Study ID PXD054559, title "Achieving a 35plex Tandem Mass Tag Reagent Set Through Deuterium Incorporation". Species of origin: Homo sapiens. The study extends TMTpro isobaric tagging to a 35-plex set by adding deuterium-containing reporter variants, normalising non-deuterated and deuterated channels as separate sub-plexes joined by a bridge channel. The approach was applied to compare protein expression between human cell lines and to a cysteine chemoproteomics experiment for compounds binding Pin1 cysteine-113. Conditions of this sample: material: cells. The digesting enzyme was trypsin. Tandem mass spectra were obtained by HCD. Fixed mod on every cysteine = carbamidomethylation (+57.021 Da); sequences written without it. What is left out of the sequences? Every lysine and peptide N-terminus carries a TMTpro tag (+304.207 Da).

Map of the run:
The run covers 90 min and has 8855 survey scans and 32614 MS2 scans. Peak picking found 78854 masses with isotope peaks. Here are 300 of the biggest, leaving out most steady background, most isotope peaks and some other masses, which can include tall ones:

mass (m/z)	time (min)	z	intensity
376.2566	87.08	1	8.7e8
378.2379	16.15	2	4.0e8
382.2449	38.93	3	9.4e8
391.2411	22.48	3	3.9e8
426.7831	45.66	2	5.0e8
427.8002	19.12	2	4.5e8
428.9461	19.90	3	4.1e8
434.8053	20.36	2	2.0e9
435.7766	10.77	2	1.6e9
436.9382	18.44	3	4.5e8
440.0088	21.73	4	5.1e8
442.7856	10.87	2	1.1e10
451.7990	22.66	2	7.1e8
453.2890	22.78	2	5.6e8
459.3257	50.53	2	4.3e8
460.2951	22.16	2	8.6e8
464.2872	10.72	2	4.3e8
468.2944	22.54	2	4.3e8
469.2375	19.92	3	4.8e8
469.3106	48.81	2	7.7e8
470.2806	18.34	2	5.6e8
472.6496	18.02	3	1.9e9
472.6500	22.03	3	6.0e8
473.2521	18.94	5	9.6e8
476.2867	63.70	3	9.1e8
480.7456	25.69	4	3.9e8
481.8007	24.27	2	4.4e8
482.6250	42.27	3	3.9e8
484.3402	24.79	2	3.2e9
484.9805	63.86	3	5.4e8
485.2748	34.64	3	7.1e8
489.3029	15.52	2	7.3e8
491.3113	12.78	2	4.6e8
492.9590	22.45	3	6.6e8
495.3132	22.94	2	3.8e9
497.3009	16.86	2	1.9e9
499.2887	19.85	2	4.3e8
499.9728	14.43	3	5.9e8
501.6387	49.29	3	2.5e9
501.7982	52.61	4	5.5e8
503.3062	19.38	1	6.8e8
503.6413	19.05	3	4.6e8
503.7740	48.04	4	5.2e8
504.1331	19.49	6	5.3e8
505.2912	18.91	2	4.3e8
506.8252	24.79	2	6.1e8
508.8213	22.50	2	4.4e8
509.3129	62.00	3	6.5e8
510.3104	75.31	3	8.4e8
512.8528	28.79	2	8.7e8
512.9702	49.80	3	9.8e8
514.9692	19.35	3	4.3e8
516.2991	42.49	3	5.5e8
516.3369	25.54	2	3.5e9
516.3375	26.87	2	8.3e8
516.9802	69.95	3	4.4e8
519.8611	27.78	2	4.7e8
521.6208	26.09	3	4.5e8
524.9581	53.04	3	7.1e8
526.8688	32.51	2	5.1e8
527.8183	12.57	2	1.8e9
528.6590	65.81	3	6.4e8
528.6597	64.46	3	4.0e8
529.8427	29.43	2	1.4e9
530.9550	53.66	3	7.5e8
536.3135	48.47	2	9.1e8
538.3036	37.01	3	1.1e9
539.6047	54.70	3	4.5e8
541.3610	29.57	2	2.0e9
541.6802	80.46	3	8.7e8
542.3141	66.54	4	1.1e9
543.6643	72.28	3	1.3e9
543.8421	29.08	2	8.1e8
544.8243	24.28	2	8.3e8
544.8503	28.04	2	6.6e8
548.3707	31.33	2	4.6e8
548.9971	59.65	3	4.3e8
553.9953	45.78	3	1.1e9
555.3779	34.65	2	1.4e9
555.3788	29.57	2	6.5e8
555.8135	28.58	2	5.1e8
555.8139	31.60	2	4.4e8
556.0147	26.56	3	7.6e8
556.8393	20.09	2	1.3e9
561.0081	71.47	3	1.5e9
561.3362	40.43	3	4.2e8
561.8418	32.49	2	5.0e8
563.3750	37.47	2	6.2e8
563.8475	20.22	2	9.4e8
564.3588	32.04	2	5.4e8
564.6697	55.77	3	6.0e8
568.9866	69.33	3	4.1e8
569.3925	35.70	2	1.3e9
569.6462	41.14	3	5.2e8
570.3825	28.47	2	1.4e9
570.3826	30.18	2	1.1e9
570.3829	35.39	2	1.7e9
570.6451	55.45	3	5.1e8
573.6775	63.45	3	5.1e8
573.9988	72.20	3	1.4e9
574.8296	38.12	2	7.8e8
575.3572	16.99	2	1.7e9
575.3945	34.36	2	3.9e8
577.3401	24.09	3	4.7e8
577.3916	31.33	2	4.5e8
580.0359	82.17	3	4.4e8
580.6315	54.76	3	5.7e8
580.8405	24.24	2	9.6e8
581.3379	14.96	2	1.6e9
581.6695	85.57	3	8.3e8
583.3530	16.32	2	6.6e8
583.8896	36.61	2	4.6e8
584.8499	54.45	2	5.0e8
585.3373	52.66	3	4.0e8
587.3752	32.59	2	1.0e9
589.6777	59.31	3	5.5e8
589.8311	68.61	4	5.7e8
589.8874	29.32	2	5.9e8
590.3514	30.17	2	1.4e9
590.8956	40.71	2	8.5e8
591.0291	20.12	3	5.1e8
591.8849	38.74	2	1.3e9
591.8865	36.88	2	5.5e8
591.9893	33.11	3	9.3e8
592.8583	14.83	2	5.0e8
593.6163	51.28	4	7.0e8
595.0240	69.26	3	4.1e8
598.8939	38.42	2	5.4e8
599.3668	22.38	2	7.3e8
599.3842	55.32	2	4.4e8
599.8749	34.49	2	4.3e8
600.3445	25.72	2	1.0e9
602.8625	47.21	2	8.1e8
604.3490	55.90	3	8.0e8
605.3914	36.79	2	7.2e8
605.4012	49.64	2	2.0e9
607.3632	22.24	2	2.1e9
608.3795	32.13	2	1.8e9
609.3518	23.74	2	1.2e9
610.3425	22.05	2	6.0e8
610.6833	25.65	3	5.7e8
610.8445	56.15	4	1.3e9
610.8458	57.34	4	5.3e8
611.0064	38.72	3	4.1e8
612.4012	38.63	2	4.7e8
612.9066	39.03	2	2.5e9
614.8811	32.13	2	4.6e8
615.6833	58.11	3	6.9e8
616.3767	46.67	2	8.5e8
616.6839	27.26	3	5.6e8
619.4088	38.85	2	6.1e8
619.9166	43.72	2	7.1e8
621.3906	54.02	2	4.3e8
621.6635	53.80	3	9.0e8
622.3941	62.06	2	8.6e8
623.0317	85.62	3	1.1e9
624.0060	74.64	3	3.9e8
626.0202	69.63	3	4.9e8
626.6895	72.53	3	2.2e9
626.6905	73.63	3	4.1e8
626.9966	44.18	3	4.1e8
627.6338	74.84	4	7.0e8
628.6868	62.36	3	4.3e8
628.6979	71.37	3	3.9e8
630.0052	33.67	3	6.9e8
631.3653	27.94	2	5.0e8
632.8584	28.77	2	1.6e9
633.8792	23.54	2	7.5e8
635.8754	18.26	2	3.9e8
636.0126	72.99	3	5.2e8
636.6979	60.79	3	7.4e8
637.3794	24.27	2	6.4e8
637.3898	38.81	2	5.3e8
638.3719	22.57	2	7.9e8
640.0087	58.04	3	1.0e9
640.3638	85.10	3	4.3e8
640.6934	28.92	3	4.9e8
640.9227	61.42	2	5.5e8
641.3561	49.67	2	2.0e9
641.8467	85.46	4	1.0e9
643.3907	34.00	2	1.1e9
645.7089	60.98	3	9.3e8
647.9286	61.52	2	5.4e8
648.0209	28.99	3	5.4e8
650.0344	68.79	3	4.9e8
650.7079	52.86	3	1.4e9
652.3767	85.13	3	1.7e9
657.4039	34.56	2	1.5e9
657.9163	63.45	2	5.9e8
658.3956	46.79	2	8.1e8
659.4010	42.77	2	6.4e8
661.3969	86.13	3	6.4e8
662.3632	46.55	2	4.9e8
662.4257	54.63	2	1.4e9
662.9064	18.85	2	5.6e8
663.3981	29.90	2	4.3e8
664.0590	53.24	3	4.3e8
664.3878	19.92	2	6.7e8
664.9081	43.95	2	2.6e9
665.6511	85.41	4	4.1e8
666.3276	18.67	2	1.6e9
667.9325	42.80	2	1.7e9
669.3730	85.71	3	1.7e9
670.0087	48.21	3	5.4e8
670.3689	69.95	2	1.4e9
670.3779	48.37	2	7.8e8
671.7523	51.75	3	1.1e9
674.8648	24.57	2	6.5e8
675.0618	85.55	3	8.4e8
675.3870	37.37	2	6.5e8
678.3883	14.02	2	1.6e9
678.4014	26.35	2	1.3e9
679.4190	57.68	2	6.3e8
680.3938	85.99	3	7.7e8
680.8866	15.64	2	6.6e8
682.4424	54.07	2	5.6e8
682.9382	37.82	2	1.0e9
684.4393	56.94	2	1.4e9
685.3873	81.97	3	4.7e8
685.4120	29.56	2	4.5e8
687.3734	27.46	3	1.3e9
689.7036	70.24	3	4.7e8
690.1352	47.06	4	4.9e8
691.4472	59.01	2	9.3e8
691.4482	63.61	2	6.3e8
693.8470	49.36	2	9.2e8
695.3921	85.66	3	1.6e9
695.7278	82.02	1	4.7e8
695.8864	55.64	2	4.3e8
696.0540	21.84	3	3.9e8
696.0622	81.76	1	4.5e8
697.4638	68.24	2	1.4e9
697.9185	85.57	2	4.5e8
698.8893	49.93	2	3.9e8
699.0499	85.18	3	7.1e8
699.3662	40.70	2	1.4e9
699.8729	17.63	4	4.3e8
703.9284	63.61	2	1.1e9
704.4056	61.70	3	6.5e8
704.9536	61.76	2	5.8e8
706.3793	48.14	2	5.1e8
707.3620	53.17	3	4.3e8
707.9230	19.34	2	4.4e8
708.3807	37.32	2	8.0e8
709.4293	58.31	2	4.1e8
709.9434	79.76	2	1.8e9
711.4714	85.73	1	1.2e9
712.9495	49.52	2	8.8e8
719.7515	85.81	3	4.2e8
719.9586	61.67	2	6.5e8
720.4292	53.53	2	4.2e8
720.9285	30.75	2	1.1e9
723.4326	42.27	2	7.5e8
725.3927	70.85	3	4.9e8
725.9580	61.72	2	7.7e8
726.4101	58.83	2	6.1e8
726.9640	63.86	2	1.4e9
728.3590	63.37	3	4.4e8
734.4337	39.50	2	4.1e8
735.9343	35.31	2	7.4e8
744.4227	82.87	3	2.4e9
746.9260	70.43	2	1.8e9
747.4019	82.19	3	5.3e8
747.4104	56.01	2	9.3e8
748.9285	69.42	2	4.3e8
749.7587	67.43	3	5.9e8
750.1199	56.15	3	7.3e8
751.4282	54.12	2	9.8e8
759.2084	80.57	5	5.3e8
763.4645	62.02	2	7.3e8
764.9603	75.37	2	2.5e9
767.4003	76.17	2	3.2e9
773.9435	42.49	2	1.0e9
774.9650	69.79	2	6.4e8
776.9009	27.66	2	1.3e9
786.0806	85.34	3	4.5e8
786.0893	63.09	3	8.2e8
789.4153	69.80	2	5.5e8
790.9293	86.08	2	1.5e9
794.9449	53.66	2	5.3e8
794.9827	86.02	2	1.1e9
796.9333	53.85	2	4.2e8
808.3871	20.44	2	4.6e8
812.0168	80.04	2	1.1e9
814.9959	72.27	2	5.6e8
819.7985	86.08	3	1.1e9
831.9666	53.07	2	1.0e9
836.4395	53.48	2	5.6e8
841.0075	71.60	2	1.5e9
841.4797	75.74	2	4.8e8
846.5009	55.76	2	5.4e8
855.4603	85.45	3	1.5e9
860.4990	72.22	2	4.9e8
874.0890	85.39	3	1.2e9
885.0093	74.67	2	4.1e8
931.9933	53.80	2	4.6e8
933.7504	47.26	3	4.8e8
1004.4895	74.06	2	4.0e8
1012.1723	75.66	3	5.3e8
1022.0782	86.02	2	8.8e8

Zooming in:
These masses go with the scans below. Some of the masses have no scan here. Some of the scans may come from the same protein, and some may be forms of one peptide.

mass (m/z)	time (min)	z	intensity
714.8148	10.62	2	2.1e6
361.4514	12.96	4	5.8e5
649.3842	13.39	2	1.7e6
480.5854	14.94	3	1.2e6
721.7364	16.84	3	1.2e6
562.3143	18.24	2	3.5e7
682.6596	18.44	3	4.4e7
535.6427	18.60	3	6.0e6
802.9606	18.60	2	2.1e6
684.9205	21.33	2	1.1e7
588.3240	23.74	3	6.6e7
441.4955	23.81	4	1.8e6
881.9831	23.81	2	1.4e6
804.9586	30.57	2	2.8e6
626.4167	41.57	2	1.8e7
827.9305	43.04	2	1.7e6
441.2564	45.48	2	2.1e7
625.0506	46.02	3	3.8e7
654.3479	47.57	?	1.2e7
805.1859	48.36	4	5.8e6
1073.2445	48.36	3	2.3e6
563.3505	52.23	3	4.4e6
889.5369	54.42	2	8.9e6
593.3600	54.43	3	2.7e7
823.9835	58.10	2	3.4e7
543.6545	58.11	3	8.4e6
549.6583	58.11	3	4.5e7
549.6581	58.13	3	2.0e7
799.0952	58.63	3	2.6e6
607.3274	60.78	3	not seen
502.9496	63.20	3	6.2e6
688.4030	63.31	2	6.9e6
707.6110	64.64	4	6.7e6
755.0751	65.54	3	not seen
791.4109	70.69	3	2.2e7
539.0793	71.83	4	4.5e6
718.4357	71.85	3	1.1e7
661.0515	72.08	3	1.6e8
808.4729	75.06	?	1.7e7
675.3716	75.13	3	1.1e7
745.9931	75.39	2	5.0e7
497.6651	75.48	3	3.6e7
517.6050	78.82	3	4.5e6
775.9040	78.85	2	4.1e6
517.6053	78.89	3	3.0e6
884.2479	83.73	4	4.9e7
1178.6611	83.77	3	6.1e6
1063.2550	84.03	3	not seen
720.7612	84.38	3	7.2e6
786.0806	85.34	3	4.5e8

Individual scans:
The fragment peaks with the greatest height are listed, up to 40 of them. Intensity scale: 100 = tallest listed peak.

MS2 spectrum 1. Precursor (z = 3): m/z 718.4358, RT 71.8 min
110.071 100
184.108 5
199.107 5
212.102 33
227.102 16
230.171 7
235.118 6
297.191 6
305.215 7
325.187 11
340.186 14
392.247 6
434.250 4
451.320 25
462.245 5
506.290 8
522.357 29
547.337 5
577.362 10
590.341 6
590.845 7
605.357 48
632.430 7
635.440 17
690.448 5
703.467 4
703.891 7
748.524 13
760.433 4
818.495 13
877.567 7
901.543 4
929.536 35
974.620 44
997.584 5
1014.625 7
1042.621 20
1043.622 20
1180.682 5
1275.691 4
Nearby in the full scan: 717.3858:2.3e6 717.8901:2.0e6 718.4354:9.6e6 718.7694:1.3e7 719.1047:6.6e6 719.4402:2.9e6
First choice: SGGVLPNIHPELLAK (prob. 0.99)
Fragment matches: 110.071 is immonium H | 184.108 is int PN-28 | 199.107 is int PE-28 | 212.102 is int PN | 227.102 is int PE | 235.118 is int HP | 305.215 is whole tag | 325.187 is int LPN | 340.186 is int PEL | 392.247 is b1 | 451.320 is y1 | 462.245 is int PNIH | 506.290 is b3 | 522.357 is y2 | 547.337 is y7-18^2 | 577.362 is a4 | 590.341 is b9^2 | 590.845 is b9^2 M+1 | 605.357 is b4 | 635.440 is y3 | 748.524 is y4 | 877.567 is y5 | 901.543 is a7 | 929.536 is b7 | 974.620 is y6 | 1014.625 is a8 | 1042.621 is b8 | 1043.622 is b8 M+1

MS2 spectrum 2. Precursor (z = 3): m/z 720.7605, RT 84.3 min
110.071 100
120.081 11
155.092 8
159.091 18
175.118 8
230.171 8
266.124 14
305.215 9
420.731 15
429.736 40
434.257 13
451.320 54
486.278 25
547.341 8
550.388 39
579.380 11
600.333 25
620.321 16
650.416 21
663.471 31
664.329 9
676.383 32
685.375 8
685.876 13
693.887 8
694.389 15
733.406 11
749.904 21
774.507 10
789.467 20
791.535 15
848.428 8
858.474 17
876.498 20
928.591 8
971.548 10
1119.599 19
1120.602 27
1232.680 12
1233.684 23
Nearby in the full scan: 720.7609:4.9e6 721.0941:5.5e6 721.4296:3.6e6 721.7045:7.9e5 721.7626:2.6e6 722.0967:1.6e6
First choice: ELEISWGLHQIVK (prob. 0.99)
Fragment matches: 110.071 is immonium H | 159.091 is immonium W | 266.124 is int HQ | 305.215 is whole tag | 434.257 is b1 | 451.320 is y1 | 547.341 is b2 | 550.388 is y2 | 663.471 is y3 | 676.383 is b3 | 685.375 is b9^2 | 685.876 is b9^2 M+1 | 774.507 is y4-17 | 789.467 is b4 | 791.535 is y4 | 876.498 is b5 | 928.591 is y5 | 1119.599 is b7 | 1232.680 is b8

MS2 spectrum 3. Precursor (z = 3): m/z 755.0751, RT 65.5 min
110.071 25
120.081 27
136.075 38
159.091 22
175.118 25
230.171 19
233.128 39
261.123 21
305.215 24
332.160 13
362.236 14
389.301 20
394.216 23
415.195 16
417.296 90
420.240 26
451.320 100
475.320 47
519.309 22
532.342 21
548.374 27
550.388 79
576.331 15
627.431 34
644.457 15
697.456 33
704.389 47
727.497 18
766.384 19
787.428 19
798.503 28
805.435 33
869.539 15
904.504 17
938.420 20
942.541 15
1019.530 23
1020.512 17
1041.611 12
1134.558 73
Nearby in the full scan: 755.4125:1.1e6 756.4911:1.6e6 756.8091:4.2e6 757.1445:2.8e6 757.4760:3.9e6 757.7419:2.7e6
First choice: DVGQTVDDPYATFVK (prob. 0.99)
Fragment matches: 120.081 is immonium F | 136.075 is immonium Y | 233.128 is int PY-28 | 261.123 is int PY | 305.215 is whole tag | 332.160 is int PYA | 420.240 is b1 | 451.320 is y1 | 519.309 is b2 | 550.388 is y2 | 576.331 is b3 | 697.456 is y3 | 704.389 is b4 | 787.428 is b5-18 | 798.503 is y4 | 805.435 is b5 | 869.539 is y5 | 904.504 is b6 | 1019.530 is b7 | 1134.558 is b8

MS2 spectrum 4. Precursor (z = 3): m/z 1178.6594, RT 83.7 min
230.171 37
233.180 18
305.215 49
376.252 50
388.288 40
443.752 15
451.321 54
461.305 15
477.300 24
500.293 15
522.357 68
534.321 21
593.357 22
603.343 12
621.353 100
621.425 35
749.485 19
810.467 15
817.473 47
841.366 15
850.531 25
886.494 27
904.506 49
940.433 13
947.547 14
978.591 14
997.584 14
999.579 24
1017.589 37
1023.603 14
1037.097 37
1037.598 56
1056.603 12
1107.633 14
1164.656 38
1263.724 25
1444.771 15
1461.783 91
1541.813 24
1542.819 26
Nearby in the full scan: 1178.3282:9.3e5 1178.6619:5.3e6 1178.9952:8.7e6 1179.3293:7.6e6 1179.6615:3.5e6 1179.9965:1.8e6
First choice: ATGSPVSIFVYDVKPGAEEQTQVAK (prob. 0.99)
Fragment matches: 305.215 is whole tag | 376.252 is b1 | 451.321 is y1 | 477.300 is b2 | 522.357 is y2 | 534.321 is b3 | 593.357 is a4 | 603.343 is b4-18 | 621.353 is b4 | 621.425 is y3 | 749.485 is y4 | 810.467 is int YDVK | 817.473 is b6 | 850.531 is y5 | 886.494 is b7-18 | 904.506 is b7 | 947.547 is y12^2 | 978.591 is y6 | 999.579 is b8-18 | 1017.589 is b8 | 1037.097 is b14^2 | 1037.598 is b14^2 M+1 | 1107.633 is y7 | 1164.656 is b9 | 1263.724 is b10 | 1444.771 is y11-17 | 1461.783 is y11 | 1541.813 is b12 | 1542.819 is b12 M+1

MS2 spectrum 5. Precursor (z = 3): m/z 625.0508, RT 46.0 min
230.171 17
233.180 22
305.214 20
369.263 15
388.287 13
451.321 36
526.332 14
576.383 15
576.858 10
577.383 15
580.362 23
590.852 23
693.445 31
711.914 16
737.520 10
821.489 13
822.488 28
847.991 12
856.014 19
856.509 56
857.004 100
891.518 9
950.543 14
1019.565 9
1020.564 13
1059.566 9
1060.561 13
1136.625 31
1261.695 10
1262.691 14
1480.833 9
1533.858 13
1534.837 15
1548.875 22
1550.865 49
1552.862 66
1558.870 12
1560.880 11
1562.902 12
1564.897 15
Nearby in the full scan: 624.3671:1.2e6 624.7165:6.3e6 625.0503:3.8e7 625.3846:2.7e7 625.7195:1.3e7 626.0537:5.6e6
First choice: KWQELEK (prob. 0.99)
Fragment matches: 305.214 is whole tag | 369.263 is b1^2 | 451.321 is y1 | 526.332 is b3^2 | 580.362 is y2 | 590.852 is b4^2 | 693.445 is y3 | 711.914 is b6^2 | 737.520 is b1 | 822.488 is y4 | 950.543 is y5 | 1136.625 is y6

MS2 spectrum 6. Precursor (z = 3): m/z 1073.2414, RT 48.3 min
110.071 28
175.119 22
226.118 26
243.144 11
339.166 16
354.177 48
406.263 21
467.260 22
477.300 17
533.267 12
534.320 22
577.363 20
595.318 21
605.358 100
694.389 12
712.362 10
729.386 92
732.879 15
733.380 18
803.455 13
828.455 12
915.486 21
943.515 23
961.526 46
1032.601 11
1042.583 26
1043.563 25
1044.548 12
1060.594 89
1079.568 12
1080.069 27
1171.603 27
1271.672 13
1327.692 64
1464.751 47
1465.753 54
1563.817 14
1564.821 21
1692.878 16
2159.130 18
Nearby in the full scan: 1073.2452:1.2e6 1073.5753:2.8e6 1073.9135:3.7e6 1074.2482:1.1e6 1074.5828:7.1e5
First choice: TAGAPTGTVPQQLQVHGVQQSVPVTQER (prob. 0.99)
Fragment matches: 110.071 is immonium H | 175.119 is y1 | 226.118 is int PQ | 354.177 is int PQQ | 406.263 is b1 | 467.260 is int PQQL | 477.300 is b2 | 533.267 is y4 | 534.320 is b3 | 577.363 is a4 | 595.318 is int PQQLQ | 605.358 is b4 | 694.389 is int PQQLQV | 712.362 is y6-17 | 729.386 is y6 | 732.879 is y13^2 | 733.380 is y13^2 M+1 | 803.455 is b6 | 828.455 is y7 | 915.486 is y8 | 943.515 is b8-18 | 961.526 is b8 | 1032.601 is a9 | 1042.583 is b9-18 | 1060.594 is b9 | 1079.568 is y19^2 | 1080.069 is y19^2 M+1 | 1171.603 is y10 | 1327.692 is y12 | 1464.751 is y13 | 1465.753 is y13 M+1 | 1563.817 is y14 | 1564.821 is y14 M+1

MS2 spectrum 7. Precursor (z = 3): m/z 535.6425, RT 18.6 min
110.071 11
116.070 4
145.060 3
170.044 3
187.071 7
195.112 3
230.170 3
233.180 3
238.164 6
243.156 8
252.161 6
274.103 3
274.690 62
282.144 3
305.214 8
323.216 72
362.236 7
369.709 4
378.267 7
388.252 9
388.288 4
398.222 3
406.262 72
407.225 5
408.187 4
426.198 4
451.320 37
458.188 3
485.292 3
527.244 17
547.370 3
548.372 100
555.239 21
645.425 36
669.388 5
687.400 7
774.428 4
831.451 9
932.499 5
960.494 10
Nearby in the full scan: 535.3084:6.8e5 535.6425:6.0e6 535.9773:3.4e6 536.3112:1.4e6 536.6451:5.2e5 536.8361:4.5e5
First choice: TPPSSGEPPK (prob. 0.99)
Fragment matches: 145.060 is int SG | 187.071 is int GE | 195.112 is int PP | 274.103 is int SGE | 274.690 is y2^2 | 282.144 is int PPS | 305.214 is whole tag | 323.216 is y3^2 | 378.267 is a1 | 406.262 is b1 | 426.198 is int PPSSG | 451.320 is y1 | 458.188 is int PSSGE | 548.372 is y2 | 555.239 is int PPSSGE | 645.425 is y3 | 669.388 is b4-18 | 687.400 is b4 | 774.428 is b5 | 831.451 is b6 | 932.499 is a7 | 960.494 is b7

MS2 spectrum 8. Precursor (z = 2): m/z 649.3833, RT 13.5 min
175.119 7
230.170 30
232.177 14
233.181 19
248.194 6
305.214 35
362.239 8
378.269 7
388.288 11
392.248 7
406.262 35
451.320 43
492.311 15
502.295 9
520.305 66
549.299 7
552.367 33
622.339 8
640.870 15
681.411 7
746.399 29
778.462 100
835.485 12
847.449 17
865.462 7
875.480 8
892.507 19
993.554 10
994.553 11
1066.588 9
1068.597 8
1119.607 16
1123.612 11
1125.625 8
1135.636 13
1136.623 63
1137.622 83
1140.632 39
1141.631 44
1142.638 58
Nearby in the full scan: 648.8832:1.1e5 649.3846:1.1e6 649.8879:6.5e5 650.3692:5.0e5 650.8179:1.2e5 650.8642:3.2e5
First choice: AGSPETK (prob. 0.90)
Fragment matches: 305.214 is whole tag | 451.320 is y1 | 492.311 is a3 | 502.295 is b3-18 | 520.305 is b3 | 552.367 is y2 | 640.870 is prec-17^2 | 681.411 is y3 | 746.399 is b5 | 778.462 is y4 | 847.449 is b6

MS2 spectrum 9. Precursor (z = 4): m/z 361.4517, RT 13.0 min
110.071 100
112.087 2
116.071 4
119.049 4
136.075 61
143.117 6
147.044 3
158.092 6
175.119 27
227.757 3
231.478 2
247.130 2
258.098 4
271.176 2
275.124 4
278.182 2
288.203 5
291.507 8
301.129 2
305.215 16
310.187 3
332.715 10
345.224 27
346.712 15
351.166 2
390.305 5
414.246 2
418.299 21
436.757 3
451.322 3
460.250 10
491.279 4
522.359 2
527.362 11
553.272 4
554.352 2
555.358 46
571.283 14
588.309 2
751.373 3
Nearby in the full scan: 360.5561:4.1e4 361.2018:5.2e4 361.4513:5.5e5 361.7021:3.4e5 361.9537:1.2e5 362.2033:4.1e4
First choice: LHHYQDGIR (prob. 0.99)
Fragment matches: 110.071 is immonium H | 112.087 is immonium R-17 | 136.075 is immonium Y | 158.092 is y1-17 | 175.119 is y1 | 231.478 is b3^3 | 247.130 is int HH-28 | 271.176 is y2-17 | 275.124 is int HH | 278.182 is b2^2 | 288.203 is y2 | 301.129 is int HY | 305.215 is whole tag | 345.224 is y3 | 346.712 is b3^2 | 390.305 is a1 | 418.299 is b1 | 460.250 is y4 | 527.362 is a2 | 555.358 is b2 | 571.283 is y5-17 | 588.309 is y5 | 751.373 is y6

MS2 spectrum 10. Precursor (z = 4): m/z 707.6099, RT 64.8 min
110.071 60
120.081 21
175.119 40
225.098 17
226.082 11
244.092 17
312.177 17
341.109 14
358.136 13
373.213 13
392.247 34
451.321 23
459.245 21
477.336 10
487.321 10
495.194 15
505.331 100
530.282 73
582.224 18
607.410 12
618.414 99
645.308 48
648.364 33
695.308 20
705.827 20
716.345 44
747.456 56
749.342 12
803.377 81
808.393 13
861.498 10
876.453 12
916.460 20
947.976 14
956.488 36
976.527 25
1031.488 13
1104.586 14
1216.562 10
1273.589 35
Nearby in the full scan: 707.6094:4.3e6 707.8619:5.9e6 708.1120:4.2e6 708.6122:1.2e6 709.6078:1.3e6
First choice: SLLENDQLLSHGGQDLSADAFHR (prob. 0.99)
Fragment matches: 110.071 is immonium H | 120.081 is immonium F | 175.119 is y1 | 225.098 is int SH | 226.082 is int EN-18 | 244.092 is int EN | 312.177 is y2 | 358.136 is int NDQ | 392.247 is b1 | 459.245 is y3 | 477.336 is a2 | 487.321 is b2-18 | 505.331 is b2 | 530.282 is y4 | 618.414 is b3 | 645.308 is y5 | 705.827 is y13^2 | 716.345 is y6 | 747.456 is b4 | 749.342 is y14^2 | 803.377 is y7 | 861.498 is b5 | 916.460 is y8 | 947.976 is b15-17^2 | 956.488 is b15^2 | 976.527 is b6 | 1031.488 is y9 | 1104.586 is b7 | 1216.562 is y11 | 1273.589 is y12

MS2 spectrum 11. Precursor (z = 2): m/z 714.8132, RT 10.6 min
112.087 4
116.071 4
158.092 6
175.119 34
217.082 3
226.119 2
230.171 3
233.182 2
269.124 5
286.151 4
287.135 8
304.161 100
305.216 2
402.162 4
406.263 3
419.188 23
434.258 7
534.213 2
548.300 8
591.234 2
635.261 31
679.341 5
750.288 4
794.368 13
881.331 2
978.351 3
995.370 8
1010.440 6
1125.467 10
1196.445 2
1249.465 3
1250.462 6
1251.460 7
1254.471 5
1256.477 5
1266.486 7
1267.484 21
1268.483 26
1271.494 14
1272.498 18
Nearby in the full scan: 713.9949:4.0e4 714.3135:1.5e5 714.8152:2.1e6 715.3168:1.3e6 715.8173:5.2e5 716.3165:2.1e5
First choice: ENMDTDDER (prob. 0.99)
Fragment matches: 112.087 is immonium R-17 | 158.092 is y1-17 | 175.119 is y1 | 217.082 is int DT | 286.151 is y2-18 | 287.135 is y2-17 | 304.161 is y2 | 305.216 is whole tag | 402.162 is y3-17 | 406.263 is a1 | 419.188 is y3 | 434.258 is b1 | 534.213 is y4 | 548.300 is b2 | 635.261 is y5 | 679.341 is b3 | 750.288 is y6 | 794.368 is b4 | 881.331 is y7 | 978.351 is y8-17 | 995.370 is y8 | 1010.440 is b6 | 1125.467 is b7

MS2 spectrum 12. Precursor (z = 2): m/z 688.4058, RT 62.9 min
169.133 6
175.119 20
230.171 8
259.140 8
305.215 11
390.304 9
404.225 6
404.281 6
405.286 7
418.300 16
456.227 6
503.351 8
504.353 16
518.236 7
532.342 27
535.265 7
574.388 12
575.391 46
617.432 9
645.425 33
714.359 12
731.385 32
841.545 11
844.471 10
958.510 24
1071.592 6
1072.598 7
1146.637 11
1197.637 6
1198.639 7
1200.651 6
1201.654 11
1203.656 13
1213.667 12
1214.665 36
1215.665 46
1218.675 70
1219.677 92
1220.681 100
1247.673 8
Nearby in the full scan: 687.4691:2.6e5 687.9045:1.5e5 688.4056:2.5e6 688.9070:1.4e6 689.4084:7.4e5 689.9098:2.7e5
First choice: LNLPVMGATR (prob. 0.99)
Fragment matches: 175.119 is y1 | 259.140 is y2-17 | 305.215 is whole tag | 390.304 is a1 | 404.225 is y4 | 418.300 is b1 | 456.227 is int PVMGA | 518.236 is y5-17 | 532.342 is b2 | 535.265 is y5 | 617.432 is a3 | 645.425 is b3 | 714.359 is y7-17 | 731.385 is y7 | 841.545 is b5 | 844.471 is y8 | 958.510 is y9

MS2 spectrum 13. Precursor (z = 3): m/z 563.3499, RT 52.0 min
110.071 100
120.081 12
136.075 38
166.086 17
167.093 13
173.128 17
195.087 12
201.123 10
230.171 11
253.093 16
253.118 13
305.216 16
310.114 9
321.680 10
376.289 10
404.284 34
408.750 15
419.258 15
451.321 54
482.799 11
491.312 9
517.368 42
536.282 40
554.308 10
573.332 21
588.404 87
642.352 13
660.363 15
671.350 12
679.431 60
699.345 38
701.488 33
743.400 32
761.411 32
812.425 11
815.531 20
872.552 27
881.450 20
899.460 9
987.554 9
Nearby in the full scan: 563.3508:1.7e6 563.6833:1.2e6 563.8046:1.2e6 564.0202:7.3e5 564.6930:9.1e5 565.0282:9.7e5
First choice: VLAINGHDLK (prob. 0.99)
Fragment matches: 110.071 is immonium H | 167.093 is int GH-28 | 195.087 is int GH | 253.093 is int HD | 305.216 is whole tag | 310.114 is int GHD | 376.289 is a1 | 404.284 is b1 | 408.750 is y4^2 | 451.321 is y1 | 517.368 is b2 | 554.308 is b8-17^2 | 588.404 is b3 | 679.431 is y3 | 701.488 is b4 | 815.531 is b5 | 872.552 is b6 | 987.554 is y6

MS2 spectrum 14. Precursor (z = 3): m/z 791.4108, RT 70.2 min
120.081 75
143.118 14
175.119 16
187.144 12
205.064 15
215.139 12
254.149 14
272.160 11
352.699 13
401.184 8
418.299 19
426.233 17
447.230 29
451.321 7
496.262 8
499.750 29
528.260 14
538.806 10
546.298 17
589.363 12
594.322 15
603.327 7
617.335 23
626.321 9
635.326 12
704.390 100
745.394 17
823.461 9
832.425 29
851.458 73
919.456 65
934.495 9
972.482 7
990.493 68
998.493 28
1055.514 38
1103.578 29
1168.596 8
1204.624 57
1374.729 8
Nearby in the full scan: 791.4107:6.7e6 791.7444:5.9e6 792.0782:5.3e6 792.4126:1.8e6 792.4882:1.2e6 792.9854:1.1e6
First choice: LGNDFM[+15.9949]GITLASSQAVSNAR (prob. 0.99)
Fragment matches: 120.081 is immonium F | 175.119 is y1 | 187.144 is int IT-28 | 205.064 is int M[+15.9949]G | 215.139 is int IT | 254.149 is int GIT-18 | 272.160 is int GIT | 418.299 is b1 | 447.230 is y4 | 546.298 is y5 | 589.363 is b3 | 617.335 is y6 | 704.390 is b4 | 745.394 is y7 | 823.461 is a5 | 832.425 is y8 | 851.458 is b5 | 919.456 is y9 | 934.495 is b6-64 | 972.482 is y10-18 | 990.493 is y10 | 998.493 is b6 | 1055.514 is b7 | 1103.578 is y11 | 1168.596 is b8 | 1204.624 is y12 | 1374.729 is y14

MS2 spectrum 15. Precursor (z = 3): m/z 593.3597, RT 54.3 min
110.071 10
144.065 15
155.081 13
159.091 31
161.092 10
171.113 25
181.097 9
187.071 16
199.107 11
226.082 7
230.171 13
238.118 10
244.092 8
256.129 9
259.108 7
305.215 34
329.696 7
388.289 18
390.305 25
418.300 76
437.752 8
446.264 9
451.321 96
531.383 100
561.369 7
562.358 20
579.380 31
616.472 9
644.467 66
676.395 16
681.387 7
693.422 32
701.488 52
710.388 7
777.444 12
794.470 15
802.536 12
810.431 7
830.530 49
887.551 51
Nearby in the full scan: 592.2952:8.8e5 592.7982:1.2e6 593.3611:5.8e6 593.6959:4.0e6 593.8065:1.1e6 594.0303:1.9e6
First choice: ILLGEGPTNQK (prob. 0.99)
Fragment matches: 155.081 is int GP | 171.113 is int LG | 181.097 is int PT-18 | 187.071 is int GE | 199.107 is int PT | 226.082 is int GEG-18 | 238.118 is int GPT-18 | 244.092 is int GEG | 256.129 is int GPT | 305.215 is whole tag | 390.305 is a1 | 418.300 is b1 | 437.752 is y5-17^2 | 446.264 is y5^2 | 451.321 is y1 | 531.383 is b2 | 561.369 is y2-18 | 579.380 is y2 | 616.472 is a3 | 644.467 is b3 | 676.395 is y3-17 | 693.422 is y3 | 701.488 is b4 | 777.444 is y4-17 | 794.470 is y4 | 802.536 is a5 | 830.530 is b5 | 887.551 is b6

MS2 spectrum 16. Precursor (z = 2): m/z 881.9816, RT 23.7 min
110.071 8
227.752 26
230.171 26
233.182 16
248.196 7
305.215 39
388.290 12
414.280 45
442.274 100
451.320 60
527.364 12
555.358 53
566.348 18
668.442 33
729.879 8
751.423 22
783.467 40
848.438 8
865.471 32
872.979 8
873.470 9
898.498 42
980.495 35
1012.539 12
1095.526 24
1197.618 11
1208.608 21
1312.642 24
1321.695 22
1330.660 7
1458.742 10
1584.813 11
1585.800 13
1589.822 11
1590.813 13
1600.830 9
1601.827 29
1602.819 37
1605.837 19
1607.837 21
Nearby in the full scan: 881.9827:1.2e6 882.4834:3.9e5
First choice: HLLDDNGQDK (prob. 0.99)
Fragment matches: 110.071 is immonium H | 305.215 is whole tag | 414.280 is a1 | 442.274 is b1 | 451.320 is y1 | 527.364 is a2 | 555.358 is b2 | 566.348 is y2 | 668.442 is b3 | 751.423 is y4 | 783.467 is b4 | 848.438 is y5-17 | 865.471 is y5 | 872.979 is prec-18^2 | 873.470 is prec-17^2 | 898.498 is b5 | 980.495 is y6 | 1012.539 is b6 | 1095.526 is y7 | 1197.618 is b8 | 1208.608 is y8 | 1312.642 is b9 | 1321.695 is y9

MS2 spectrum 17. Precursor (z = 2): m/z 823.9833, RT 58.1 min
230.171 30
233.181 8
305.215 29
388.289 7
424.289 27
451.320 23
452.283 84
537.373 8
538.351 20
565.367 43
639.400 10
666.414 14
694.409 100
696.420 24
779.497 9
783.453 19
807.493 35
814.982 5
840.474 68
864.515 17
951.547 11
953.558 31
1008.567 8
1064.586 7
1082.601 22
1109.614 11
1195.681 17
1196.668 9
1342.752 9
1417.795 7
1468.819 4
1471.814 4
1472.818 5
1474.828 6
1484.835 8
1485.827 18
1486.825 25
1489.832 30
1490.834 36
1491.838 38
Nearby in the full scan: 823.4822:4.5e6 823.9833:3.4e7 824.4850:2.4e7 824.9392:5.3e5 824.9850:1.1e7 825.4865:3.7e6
First choice: FIEIGSGTSK (prob. 0.99)
Fragment matches: 305.215 is whole tag | 424.289 is a1 | 451.320 is y1 | 452.283 is b1 | 537.373 is a2 | 538.351 is y2 | 565.367 is b2 | 639.400 is y3 | 666.414 is a3 | 694.409 is b3 | 696.420 is y4 | 779.497 is a4 | 783.453 is y5 | 807.493 is b4 | 814.982 is prec-18^2 | 840.474 is y6 | 864.515 is b5 | 951.547 is b6 | 953.558 is y7 | 1008.567 is b7 | 1064.586 is y8-18 | 1082.601 is y8 | 1109.614 is b8 | 1195.681 is y9

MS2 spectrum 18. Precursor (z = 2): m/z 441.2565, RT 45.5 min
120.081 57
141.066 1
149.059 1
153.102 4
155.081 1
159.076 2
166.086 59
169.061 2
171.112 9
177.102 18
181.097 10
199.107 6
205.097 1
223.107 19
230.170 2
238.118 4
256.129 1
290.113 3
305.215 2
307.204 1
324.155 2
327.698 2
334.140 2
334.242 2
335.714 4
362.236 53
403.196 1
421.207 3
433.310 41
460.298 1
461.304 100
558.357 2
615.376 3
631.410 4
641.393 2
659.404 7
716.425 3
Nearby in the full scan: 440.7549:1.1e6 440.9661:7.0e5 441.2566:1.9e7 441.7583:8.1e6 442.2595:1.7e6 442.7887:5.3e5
First choice: unidentified

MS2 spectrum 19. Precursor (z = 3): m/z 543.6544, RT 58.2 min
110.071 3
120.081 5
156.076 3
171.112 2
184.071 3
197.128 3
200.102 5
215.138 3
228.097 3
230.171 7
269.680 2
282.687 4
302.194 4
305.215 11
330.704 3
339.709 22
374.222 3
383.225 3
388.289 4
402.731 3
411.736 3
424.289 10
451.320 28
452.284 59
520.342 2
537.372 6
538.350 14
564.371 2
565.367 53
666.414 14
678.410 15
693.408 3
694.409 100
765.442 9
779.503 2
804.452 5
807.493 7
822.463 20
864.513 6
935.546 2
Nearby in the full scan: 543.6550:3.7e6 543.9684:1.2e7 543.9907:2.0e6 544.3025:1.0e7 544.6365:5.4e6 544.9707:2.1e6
Relative to scan 17, the neutral mass is about 18.01 Da lighter. Shared peaks include scan 17's b1, b2, b3, b4, b5, y1 and y2. Moved by the same mass: scan 17's y4 to 678.410, y5 to 765.442, y6 to 822.463, y7 to 935.546.
First choice: FIEIGSGT[-18.0106]SK (prob. 0.85)
Fragment matches: 120.081 is immonium F | 171.112 is int IG | 228.097 is int SGT[-18.0106] | 269.680 is y2^2 | 302.194 is y3-18^2 | 305.215 is whole tag | 330.704 is y4-18^2 | 339.709 is y4^2 | 374.222 is y5-18^2 | 383.225 is y5^2 | 402.731 is y6-18^2 | 411.736 is y6^2 | 424.289 is a1 | 451.320 is y1 | 452.284 is b1 | 520.342 is y2-18 | 537.372 is a2 | 538.350 is y2 | 565.367 is b2 | 666.414 is a3 | 678.410 is y4 | 694.409 is b3 | 765.442 is y5 | 779.503 is a4 | 804.452 is y6-18 | 807.493 is b4 | 822.463 is y6 | 864.513 is b5 | 935.546 is y7

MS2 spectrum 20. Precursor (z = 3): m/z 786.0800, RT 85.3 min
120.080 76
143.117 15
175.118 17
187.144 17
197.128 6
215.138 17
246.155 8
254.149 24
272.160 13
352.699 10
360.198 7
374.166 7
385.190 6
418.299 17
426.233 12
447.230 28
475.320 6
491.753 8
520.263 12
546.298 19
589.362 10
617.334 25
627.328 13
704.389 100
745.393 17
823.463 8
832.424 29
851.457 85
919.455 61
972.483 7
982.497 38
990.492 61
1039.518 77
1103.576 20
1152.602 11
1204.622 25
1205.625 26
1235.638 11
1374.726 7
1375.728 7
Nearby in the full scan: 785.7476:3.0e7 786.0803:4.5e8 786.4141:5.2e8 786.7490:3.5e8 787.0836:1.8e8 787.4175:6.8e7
Against scan 14, this peptide measures about 15.99 Da lighter. Shared peaks include that scan's y6, y7, y8, y9, y10, y11, y12 and y14. Shifted by that mass: that scan's b6 to 982.497, b7 to 1039.518, b8 to 1152.602.
First choice: LGNDFMGITLASSQAVSNAR (prob. 0.99)
Fragment matches: 120.080 is immonium F | 175.118 is y1 | 187.144 is int IT-28 | 197.128 is int IT-18 | 215.138 is int IT | 246.155 is y2 | 254.149 is int GIT-18 | 272.160 is int GIT | 360.198 is y3 | 374.166 is int ASSQ | 418.299 is b1 | 447.230 is y4 | 475.320 is b2 | 546.298 is y5 | 589.362 is b3 | 617.334 is y6 | 704.389 is b4 | 745.393 is y7 | 823.463 is a5 | 832.424 is y8 | 851.457 is b5 | 919.455 is y9 | 972.483 is y10-18 | 982.497 is b6 | 990.492 is y10 | 1039.518 is b7 | 1103.576 is y11 | 1152.602 is b8 | 1204.622 is y12 | 1205.625 is y12 M+1 | 1235.638 is b9-18 | 1374.726 is y14 | 1375.728 is y14 M+1

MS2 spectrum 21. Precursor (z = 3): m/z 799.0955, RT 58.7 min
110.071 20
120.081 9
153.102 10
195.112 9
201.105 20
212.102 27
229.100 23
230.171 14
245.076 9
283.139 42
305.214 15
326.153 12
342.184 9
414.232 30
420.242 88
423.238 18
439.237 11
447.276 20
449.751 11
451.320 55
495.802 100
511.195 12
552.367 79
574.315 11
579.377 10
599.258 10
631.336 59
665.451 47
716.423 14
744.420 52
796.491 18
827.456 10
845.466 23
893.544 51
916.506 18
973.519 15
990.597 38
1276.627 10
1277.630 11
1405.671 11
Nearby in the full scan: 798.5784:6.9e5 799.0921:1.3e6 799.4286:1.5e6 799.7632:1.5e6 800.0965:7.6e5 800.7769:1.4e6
First choice: DPGGITAGSTDEPPMLTK (prob. 0.99)
Fragment matches: 195.112 is int PP | 201.105 is int PM-28 | 212.102 is int PGG | 229.100 is int PM | 245.076 is int DE | 305.214 is whole tag | 326.153 is int PPM | 342.184 is int PML | 420.242 is b1 | 439.237 is int PPML | 447.276 is y5^2 | 451.320 is y1 | 495.802 is y6^2 | 552.367 is y2 | 574.315 is b3 | 631.336 is b4 | 665.451 is y3 | 716.423 is a5 | 744.420 is b5 | 796.491 is y4 | 827.456 is b6-18 | 845.466 is b6 | 893.544 is y5 | 916.506 is b7 | 973.519 is b8 | 990.597 is y6 | 1276.627 is b11 | 1277.630 is b11 M+1 | 1405.671 is b12

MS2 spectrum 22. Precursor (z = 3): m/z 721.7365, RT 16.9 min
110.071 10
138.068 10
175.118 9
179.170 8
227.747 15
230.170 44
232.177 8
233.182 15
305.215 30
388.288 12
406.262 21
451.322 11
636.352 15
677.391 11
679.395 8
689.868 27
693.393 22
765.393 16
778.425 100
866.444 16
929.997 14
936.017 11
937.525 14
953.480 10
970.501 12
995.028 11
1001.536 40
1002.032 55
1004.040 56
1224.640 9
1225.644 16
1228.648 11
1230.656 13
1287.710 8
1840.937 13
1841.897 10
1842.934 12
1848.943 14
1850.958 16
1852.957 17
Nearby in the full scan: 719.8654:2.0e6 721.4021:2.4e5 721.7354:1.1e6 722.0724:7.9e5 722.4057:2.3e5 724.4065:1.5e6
First choice: TTEETSKPKDD (prob. 0.99)
Fragment matches: 305.215 is whole tag | 406.262 is b1 | 636.352 is b3 | 693.393 is b7^2 | 765.393 is b4 | 778.425 is y4 | 866.444 is b5 | 953.480 is b6

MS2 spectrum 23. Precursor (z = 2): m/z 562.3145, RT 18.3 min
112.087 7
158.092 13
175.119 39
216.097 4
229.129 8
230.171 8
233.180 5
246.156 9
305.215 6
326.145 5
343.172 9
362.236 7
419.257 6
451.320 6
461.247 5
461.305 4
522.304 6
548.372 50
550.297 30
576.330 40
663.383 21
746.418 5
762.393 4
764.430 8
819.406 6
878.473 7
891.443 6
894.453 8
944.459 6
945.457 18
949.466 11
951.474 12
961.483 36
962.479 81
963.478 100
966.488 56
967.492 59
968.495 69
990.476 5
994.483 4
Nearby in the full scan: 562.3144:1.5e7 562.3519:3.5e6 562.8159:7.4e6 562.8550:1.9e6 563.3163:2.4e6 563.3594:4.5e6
First choice: GGMLTNAR (prob. 0.99)
Fragment matches: 112.087 is immonium R-17 | 158.092 is y1-17 | 175.119 is y1 | 229.129 is y2-17 | 246.156 is y2 | 305.215 is whole tag | 343.172 is y3-17 | 362.236 is b1 | 419.257 is b2 | 461.247 is y4 | 522.304 is a3 | 550.297 is b3 | 663.383 is b4 | 746.418 is b5-18 | 762.393 is y7 | 764.430 is b5 | 878.473 is b6

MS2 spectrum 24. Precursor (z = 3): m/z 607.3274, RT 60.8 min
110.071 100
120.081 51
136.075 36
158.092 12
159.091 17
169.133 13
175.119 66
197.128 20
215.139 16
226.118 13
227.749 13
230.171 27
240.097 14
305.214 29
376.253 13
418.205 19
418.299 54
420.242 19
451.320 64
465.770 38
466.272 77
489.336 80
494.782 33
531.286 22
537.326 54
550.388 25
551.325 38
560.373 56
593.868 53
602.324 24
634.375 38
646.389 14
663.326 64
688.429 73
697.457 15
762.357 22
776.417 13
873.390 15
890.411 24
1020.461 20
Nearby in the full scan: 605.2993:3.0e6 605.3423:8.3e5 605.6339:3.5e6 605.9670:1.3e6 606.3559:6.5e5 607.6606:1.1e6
First choice: LAAQLEQCALQDR (prob. 0.99)
Fragment matches: 158.092 is y1-17 | 175.119 is y1 | 305.214 is whole tag | 418.205 is y3 | 418.299 is b1 | 489.336 is b2 | 531.286 is y4 | 560.373 is b3 | 602.324 is y5 | 688.429 is b4 | 762.357 is y6 | 873.390 is y7-17 | 890.411 is y7

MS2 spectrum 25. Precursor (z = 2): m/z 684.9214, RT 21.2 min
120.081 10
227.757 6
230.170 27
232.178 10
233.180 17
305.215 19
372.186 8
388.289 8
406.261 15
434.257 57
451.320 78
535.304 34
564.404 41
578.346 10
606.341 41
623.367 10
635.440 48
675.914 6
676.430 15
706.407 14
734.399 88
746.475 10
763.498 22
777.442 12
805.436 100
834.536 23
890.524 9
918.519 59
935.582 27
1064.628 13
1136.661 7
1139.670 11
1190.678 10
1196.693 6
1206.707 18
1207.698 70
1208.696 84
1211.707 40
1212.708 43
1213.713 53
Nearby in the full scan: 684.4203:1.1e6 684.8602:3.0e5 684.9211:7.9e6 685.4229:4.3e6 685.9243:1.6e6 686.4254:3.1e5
First choice: ETAQALK (prob. 0.60); alternatively ETAQAIK (prob. 0.35)
Fragment matches (top candidate): 305.215 is whole tag | 372.186 is int TAQA | 406.261 is a1 | 434.257 is b1 | 451.320 is y1 | 535.304 is b2 | 564.404 is y2 | 578.346 is a3 | 606.341 is b3 | 635.440 is y3 | 675.914 is prec-18^2 | 706.407 is a4 | 734.399 is b4 | 746.475 is y4-17 | 763.498 is y4 | 777.442 is a5 | 805.436 is b5 | 834.536 is y5 | 890.524 is a6 | 918.519 is b6 | 935.582 is y6

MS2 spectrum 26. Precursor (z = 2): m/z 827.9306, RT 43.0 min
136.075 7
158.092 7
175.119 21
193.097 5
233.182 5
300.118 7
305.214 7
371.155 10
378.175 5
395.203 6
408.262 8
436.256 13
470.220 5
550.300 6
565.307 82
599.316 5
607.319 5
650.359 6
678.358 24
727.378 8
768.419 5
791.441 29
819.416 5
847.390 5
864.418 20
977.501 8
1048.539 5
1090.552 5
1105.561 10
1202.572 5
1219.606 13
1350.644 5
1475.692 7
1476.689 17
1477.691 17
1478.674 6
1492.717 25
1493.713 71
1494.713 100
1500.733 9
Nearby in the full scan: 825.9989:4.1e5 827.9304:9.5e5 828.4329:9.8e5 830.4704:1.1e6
First choice: MNGALPSDAVGYR (prob. 0.99)
Fragment matches: 136.075 is immonium Y | 158.092 is y1-17 | 175.119 is y1 | 300.118 is int PSD | 305.214 is whole tag | 371.155 is int PSDA | 378.175 is y3-17 | 395.203 is y3 | 408.262 is a1 | 436.256 is b1 | 470.220 is int PSDAV | 550.300 is b2 | 565.307 is y5 | 607.319 is b3 | 650.359 is a4 | 678.358 is b4 | 791.441 is b5 | 819.416 is prec-17^2 | 847.390 is y8-17 | 864.418 is y8 | 977.501 is y9 | 1048.539 is y10 | 1090.552 is b8 | 1105.561 is y11 | 1202.572 is y12-17 | 1219.606 is y12

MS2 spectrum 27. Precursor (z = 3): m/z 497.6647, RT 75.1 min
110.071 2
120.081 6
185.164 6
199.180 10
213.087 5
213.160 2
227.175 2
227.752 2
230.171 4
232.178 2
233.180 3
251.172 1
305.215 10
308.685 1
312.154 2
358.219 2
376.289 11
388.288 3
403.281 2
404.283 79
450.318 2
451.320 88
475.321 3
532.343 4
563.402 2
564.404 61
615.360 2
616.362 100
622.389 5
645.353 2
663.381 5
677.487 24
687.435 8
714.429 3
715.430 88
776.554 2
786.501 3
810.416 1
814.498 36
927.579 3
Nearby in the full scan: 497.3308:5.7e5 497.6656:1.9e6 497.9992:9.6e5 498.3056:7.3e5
First choice: VPDVVLIK (prob. 0.99)
Fragment matches: 185.164 is int VL-28 | 199.180 is int LI-28 | 213.087 is int PD | 213.160 is int VL | 227.175 is int LI | 305.215 is whole tag | 312.154 is int PDV | 376.289 is a1 | 404.283 is b1 | 451.320 is y1 | 564.404 is y2 | 616.362 is b3 | 677.487 is y3 | 687.435 is a4 | 715.430 is b4 | 776.554 is y4 | 786.501 is a5 | 814.498 is b5 | 927.579 is b6

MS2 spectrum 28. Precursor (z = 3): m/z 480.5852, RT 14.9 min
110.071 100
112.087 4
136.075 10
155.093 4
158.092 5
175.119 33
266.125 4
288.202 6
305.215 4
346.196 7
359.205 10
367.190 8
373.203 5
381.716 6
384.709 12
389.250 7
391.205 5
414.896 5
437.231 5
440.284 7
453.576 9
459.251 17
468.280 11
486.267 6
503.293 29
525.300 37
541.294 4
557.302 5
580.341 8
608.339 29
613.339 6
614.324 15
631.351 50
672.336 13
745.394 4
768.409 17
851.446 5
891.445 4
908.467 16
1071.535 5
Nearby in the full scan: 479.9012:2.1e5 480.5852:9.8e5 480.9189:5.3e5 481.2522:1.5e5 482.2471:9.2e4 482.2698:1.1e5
First choice: YGM[+15.9949]HQNTLR (prob. 0.99)
Fragment matches: 110.071 is immonium H | 112.087 is immonium R-17 | 136.075 is immonium Y | 158.092 is y1-17 | 175.119 is y1 | 266.125 is int HQ | 288.202 is y2 | 305.215 is whole tag | 384.709 is y6^2 | 389.250 is y3 | 440.284 is a1 | 459.251 is prec-64^3 | 468.280 is b1 | 486.267 is y4-17 | 503.293 is y4 | 525.300 is b2 | 608.339 is b3-64 | 613.339 is y5-18 | 614.324 is y5-17 | 631.351 is y5 | 672.336 is b3 | 745.394 is b4-64 | 768.409 is y6 | 851.446 is y7-64 | 908.467 is y8-64

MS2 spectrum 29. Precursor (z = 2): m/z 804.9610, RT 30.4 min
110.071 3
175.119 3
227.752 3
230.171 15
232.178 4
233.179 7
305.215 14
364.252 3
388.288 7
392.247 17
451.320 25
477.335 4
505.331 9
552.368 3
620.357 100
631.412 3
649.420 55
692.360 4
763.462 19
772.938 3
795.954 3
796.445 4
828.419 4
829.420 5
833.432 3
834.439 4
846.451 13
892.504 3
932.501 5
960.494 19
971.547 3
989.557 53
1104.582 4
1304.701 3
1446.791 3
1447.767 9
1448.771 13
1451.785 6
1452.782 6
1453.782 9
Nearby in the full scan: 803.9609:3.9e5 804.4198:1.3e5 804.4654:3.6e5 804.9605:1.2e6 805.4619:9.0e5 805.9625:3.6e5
First choice: SLDPENPTK (prob. 0.99)
Fragment matches: 305.215 is whole tag | 364.252 is a1 | 392.247 is b1 | 451.320 is y1 | 477.335 is a2 | 505.331 is b2 | 552.368 is y2 | 620.357 is b3 | 631.412 is y3-18 | 649.420 is y3 | 763.462 is y4 | 795.954 is prec-18^2 | 796.445 is prec-17^2 | 846.451 is b5 | 892.504 is y5 | 932.501 is a6 | 960.494 is b6 | 971.547 is y6-18 | 989.557 is y6 | 1104.582 is y7

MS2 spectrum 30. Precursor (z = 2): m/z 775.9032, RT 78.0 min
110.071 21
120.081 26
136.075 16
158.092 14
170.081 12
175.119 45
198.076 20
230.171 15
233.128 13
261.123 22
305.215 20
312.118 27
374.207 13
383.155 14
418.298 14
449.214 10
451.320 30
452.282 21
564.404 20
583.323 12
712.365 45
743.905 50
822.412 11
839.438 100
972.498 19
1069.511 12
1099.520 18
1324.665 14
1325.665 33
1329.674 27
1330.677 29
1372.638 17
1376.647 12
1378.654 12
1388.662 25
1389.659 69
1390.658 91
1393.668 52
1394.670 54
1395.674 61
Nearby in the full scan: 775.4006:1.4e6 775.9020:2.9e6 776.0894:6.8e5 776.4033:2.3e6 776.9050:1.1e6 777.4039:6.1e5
First choice: FMEPYIFGSR (prob. 0.99)
Fragment matches: 120.081 is immonium F | 136.075 is immonium Y | 158.092 is y1-17 | 175.119 is y1 | 305.215 is whole tag | 374.207 is int PYI | 449.214 is y4-17 | 452.282 is b1 | 583.323 is b2 | 712.365 is b3 | 822.412 is y7-17 | 839.438 is y7 | 1099.520 is y9

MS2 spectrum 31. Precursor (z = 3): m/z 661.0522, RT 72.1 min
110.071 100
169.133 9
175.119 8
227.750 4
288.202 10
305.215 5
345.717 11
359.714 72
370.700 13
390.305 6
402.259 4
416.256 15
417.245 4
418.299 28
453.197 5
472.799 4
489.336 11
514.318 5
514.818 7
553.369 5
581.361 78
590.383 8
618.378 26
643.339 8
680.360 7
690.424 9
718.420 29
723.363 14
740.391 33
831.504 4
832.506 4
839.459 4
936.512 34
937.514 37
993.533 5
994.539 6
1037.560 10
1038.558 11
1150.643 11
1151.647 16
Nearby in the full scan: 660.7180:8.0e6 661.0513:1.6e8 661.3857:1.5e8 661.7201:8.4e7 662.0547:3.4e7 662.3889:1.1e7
First choice: LYHILTPVPPEELR (prob. 0.99)
Fragment matches: 110.071 is immonium H | 175.119 is y1 | 288.202 is y2 | 305.215 is whole tag | 359.714 is b3^2 | 370.700 is y6^2 | 390.305 is a1 | 416.256 is b4^2 | 417.245 is y3 | 418.299 is b1 | 453.197 is int PPEE | 472.799 is b5^2 | 514.318 is b6-18^2 | 553.369 is a2 | 581.361 is b2 | 643.339 is y5 | 690.424 is a3 | 718.420 is b3 | 723.363 is y6-17 | 740.391 is y6 | 831.504 is b4 | 832.506 is b4 M+1 | 839.459 is y7 | 936.512 is y8 | 937.514 is y8 M+1 | 1037.560 is y9 | 1038.558 is y9 M+1 | 1150.643 is y10

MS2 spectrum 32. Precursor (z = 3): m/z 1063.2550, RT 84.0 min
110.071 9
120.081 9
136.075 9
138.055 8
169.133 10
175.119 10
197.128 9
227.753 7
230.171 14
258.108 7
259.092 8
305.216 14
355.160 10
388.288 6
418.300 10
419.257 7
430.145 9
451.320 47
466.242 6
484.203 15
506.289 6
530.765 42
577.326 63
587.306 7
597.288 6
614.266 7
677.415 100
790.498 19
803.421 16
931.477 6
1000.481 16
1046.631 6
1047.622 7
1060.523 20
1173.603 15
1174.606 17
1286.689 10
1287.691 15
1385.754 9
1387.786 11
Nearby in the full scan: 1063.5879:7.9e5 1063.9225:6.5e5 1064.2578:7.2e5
First choice: NSAPEQELLVQDATPVSNSLLPEK (prob. 0.90)
Fragment matches: 169.133 is int PV-28 | 197.128 is int PV | 258.108 is int EQ | 305.216 is whole tag | 355.160 is int PEQ | 419.257 is b1 | 451.320 is y1 | 484.203 is int PEQE | 506.289 is b2 | 577.326 is b3 | 597.288 is int PEQEL | 677.415 is y3 | 790.498 is y4 | 803.421 is b5 | 931.477 is b6 | 1060.523 is b7 | 1173.603 is b8 | 1174.606 is b8 M+1 | 1286.689 is b9 | 1287.691 is b9 M+1 | 1385.754 is b10

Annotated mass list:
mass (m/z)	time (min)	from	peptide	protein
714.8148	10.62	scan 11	ENMDTDDER	NMD3
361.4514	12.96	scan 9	LHHYQDGIR	HERC1
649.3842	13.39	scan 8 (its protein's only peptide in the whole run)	AGSPETK	LMO7 (rests on one peptide)
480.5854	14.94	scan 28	YGM[+15.9949]HQNTLR	NMD3
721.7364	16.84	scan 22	TTEETSKPKDD	CAST
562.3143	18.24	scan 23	GGMLTNAR	MRPS2
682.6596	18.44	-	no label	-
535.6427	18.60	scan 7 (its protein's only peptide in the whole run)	TPPSSGEPPK	MAPT (rests on one peptide)
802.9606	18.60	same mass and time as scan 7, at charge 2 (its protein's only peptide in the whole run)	TPPSSGEPPK	MAPT (rests on one peptide)
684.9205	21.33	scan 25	ETAQALK (I or L uncertain)	RPL17 (or a close relative)
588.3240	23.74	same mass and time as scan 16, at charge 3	HLLDDNGQDK	CAST
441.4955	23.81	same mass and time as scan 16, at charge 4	HLLDDNGQDK	CAST
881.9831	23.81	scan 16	HLLDDNGQDK	CAST
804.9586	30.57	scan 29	SLDPENPTK	RPL17
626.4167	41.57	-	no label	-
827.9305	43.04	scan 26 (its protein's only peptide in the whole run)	MNGALPSDAVGYR	SLC38A5 (rests on one peptide)
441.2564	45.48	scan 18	no label	-
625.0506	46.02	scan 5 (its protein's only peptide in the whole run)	KWQELEK	TRIOBP (rests on one peptide)
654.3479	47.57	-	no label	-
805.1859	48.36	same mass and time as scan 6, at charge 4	TAGAPTGTVPQQLQVHGVQQSVPVTQER	RFX1
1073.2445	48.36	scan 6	TAGAPTGTVPQQLQVHGVQQSVPVTQER	RFX1
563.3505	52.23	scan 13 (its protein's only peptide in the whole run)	VLAINGHDLK	LNX2 (rests on one peptide)
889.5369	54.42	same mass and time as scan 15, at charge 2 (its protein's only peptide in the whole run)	ILLGEGPTNQK	ZNHIT2 (rests on one peptide)
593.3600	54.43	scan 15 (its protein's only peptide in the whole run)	ILLGEGPTNQK	ZNHIT2 (rests on one peptide)
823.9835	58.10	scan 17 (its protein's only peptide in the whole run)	FIEIGSGTSK	TARBP2 (rests on one peptide)
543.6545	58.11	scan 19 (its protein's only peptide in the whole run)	FIEIGSGT[-18.0106]SK	TARBP2 (rests on one peptide)
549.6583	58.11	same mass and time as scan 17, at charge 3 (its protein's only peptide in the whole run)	FIEIGSGTSK	TARBP2 (rests on one peptide)
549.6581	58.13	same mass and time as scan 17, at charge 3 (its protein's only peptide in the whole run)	FIEIGSGTSK	TARBP2 (rests on one peptide)
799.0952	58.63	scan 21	DPGGITAGSTDEPPMLTK	BCL7C
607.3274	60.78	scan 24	LAAQLEQCALQDR	PSRC1
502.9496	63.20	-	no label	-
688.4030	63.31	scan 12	LNLPVMGATR	PSRC1
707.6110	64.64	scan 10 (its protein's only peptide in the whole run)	SLLENDQLLSHGGQDLSADAFHR	TFIP11 (rests on one peptide)
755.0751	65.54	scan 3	DVGQTVDDPYATFVK	CFL1
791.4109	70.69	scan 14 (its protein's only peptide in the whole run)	LGNDFM[+15.9949]GITLASSQAVSNAR	GLOD4 (rests on one peptide)
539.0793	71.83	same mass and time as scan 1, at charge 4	SGGVLPNIHPELLAK	MACROH2A1
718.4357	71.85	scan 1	SGGVLPNIHPELLAK	MACROH2A1
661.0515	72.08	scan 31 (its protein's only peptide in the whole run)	LYHILTPVPPEELR	NOL9 (rests on one peptide)
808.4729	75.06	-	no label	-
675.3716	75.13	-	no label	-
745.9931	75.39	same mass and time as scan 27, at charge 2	VPDVVLIK	NMD3
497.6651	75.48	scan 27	VPDVVLIK	NMD3
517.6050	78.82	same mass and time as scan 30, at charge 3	FMEPYIFGSR	MRPS2
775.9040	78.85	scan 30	FMEPYIFGSR	MRPS2
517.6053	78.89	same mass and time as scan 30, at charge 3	FMEPYIFGSR	MRPS2
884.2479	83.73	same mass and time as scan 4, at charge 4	ATGSPVSIFVYDVKPGAEEQTQVAK	SCYL1
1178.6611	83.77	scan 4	ATGSPVSIFVYDVKPGAEEQTQVAK	SCYL1
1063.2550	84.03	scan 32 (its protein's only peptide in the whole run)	NSAPEQELLVQDATPVSNSLLPEK	GFOD1 (rests on one peptide)
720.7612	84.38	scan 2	ELEISWGLHQIVK	SCYL1
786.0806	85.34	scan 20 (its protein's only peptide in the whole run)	LGNDFMGITLASSQAVSNAR	GLOD4 (rests on one peptide)

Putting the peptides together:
- Scans 2 and 4: 2 peptides of N-terminal kinase-like protein (SCYL1, Q96KG9). These scans cover residues 38-62 and 114-126 of its 808 residues.
- Scans 11, 27 and 28: 3 peptides of 60S ribosomal export protein NMD3 (NMD3, Q96D46). These scans cover residues 179-187, 398-405 and 429-437 of its 503 residues.
- Scans 12 and 24: 2 peptides of Proline/serine-rich coiled-coil protein 1 (PSRC1, Q6PGN9). These scans cover residues 84-96 and 338-347 of its 363 residues.
- Scans 16 and 22: 2 peptides of Calpastatin (CAST, P20810). These scans cover residues 620-629 and 698-708 of its 708 residues.
- Scans 23 and 30: 2 peptides of Small ribosomal subunit protein uS2m (MRPS2, Q9Y399). These scans cover residues 101-110 and 173-180 of its 296 residues.
- Scans 25 and 29: 2 peptides of Large ribosomal subunit protein uL22 (RPL17, P18621). These scans cover residues 5-13 and 31-37 of its 184 residues. 1 of the peptides could also come from a close relative.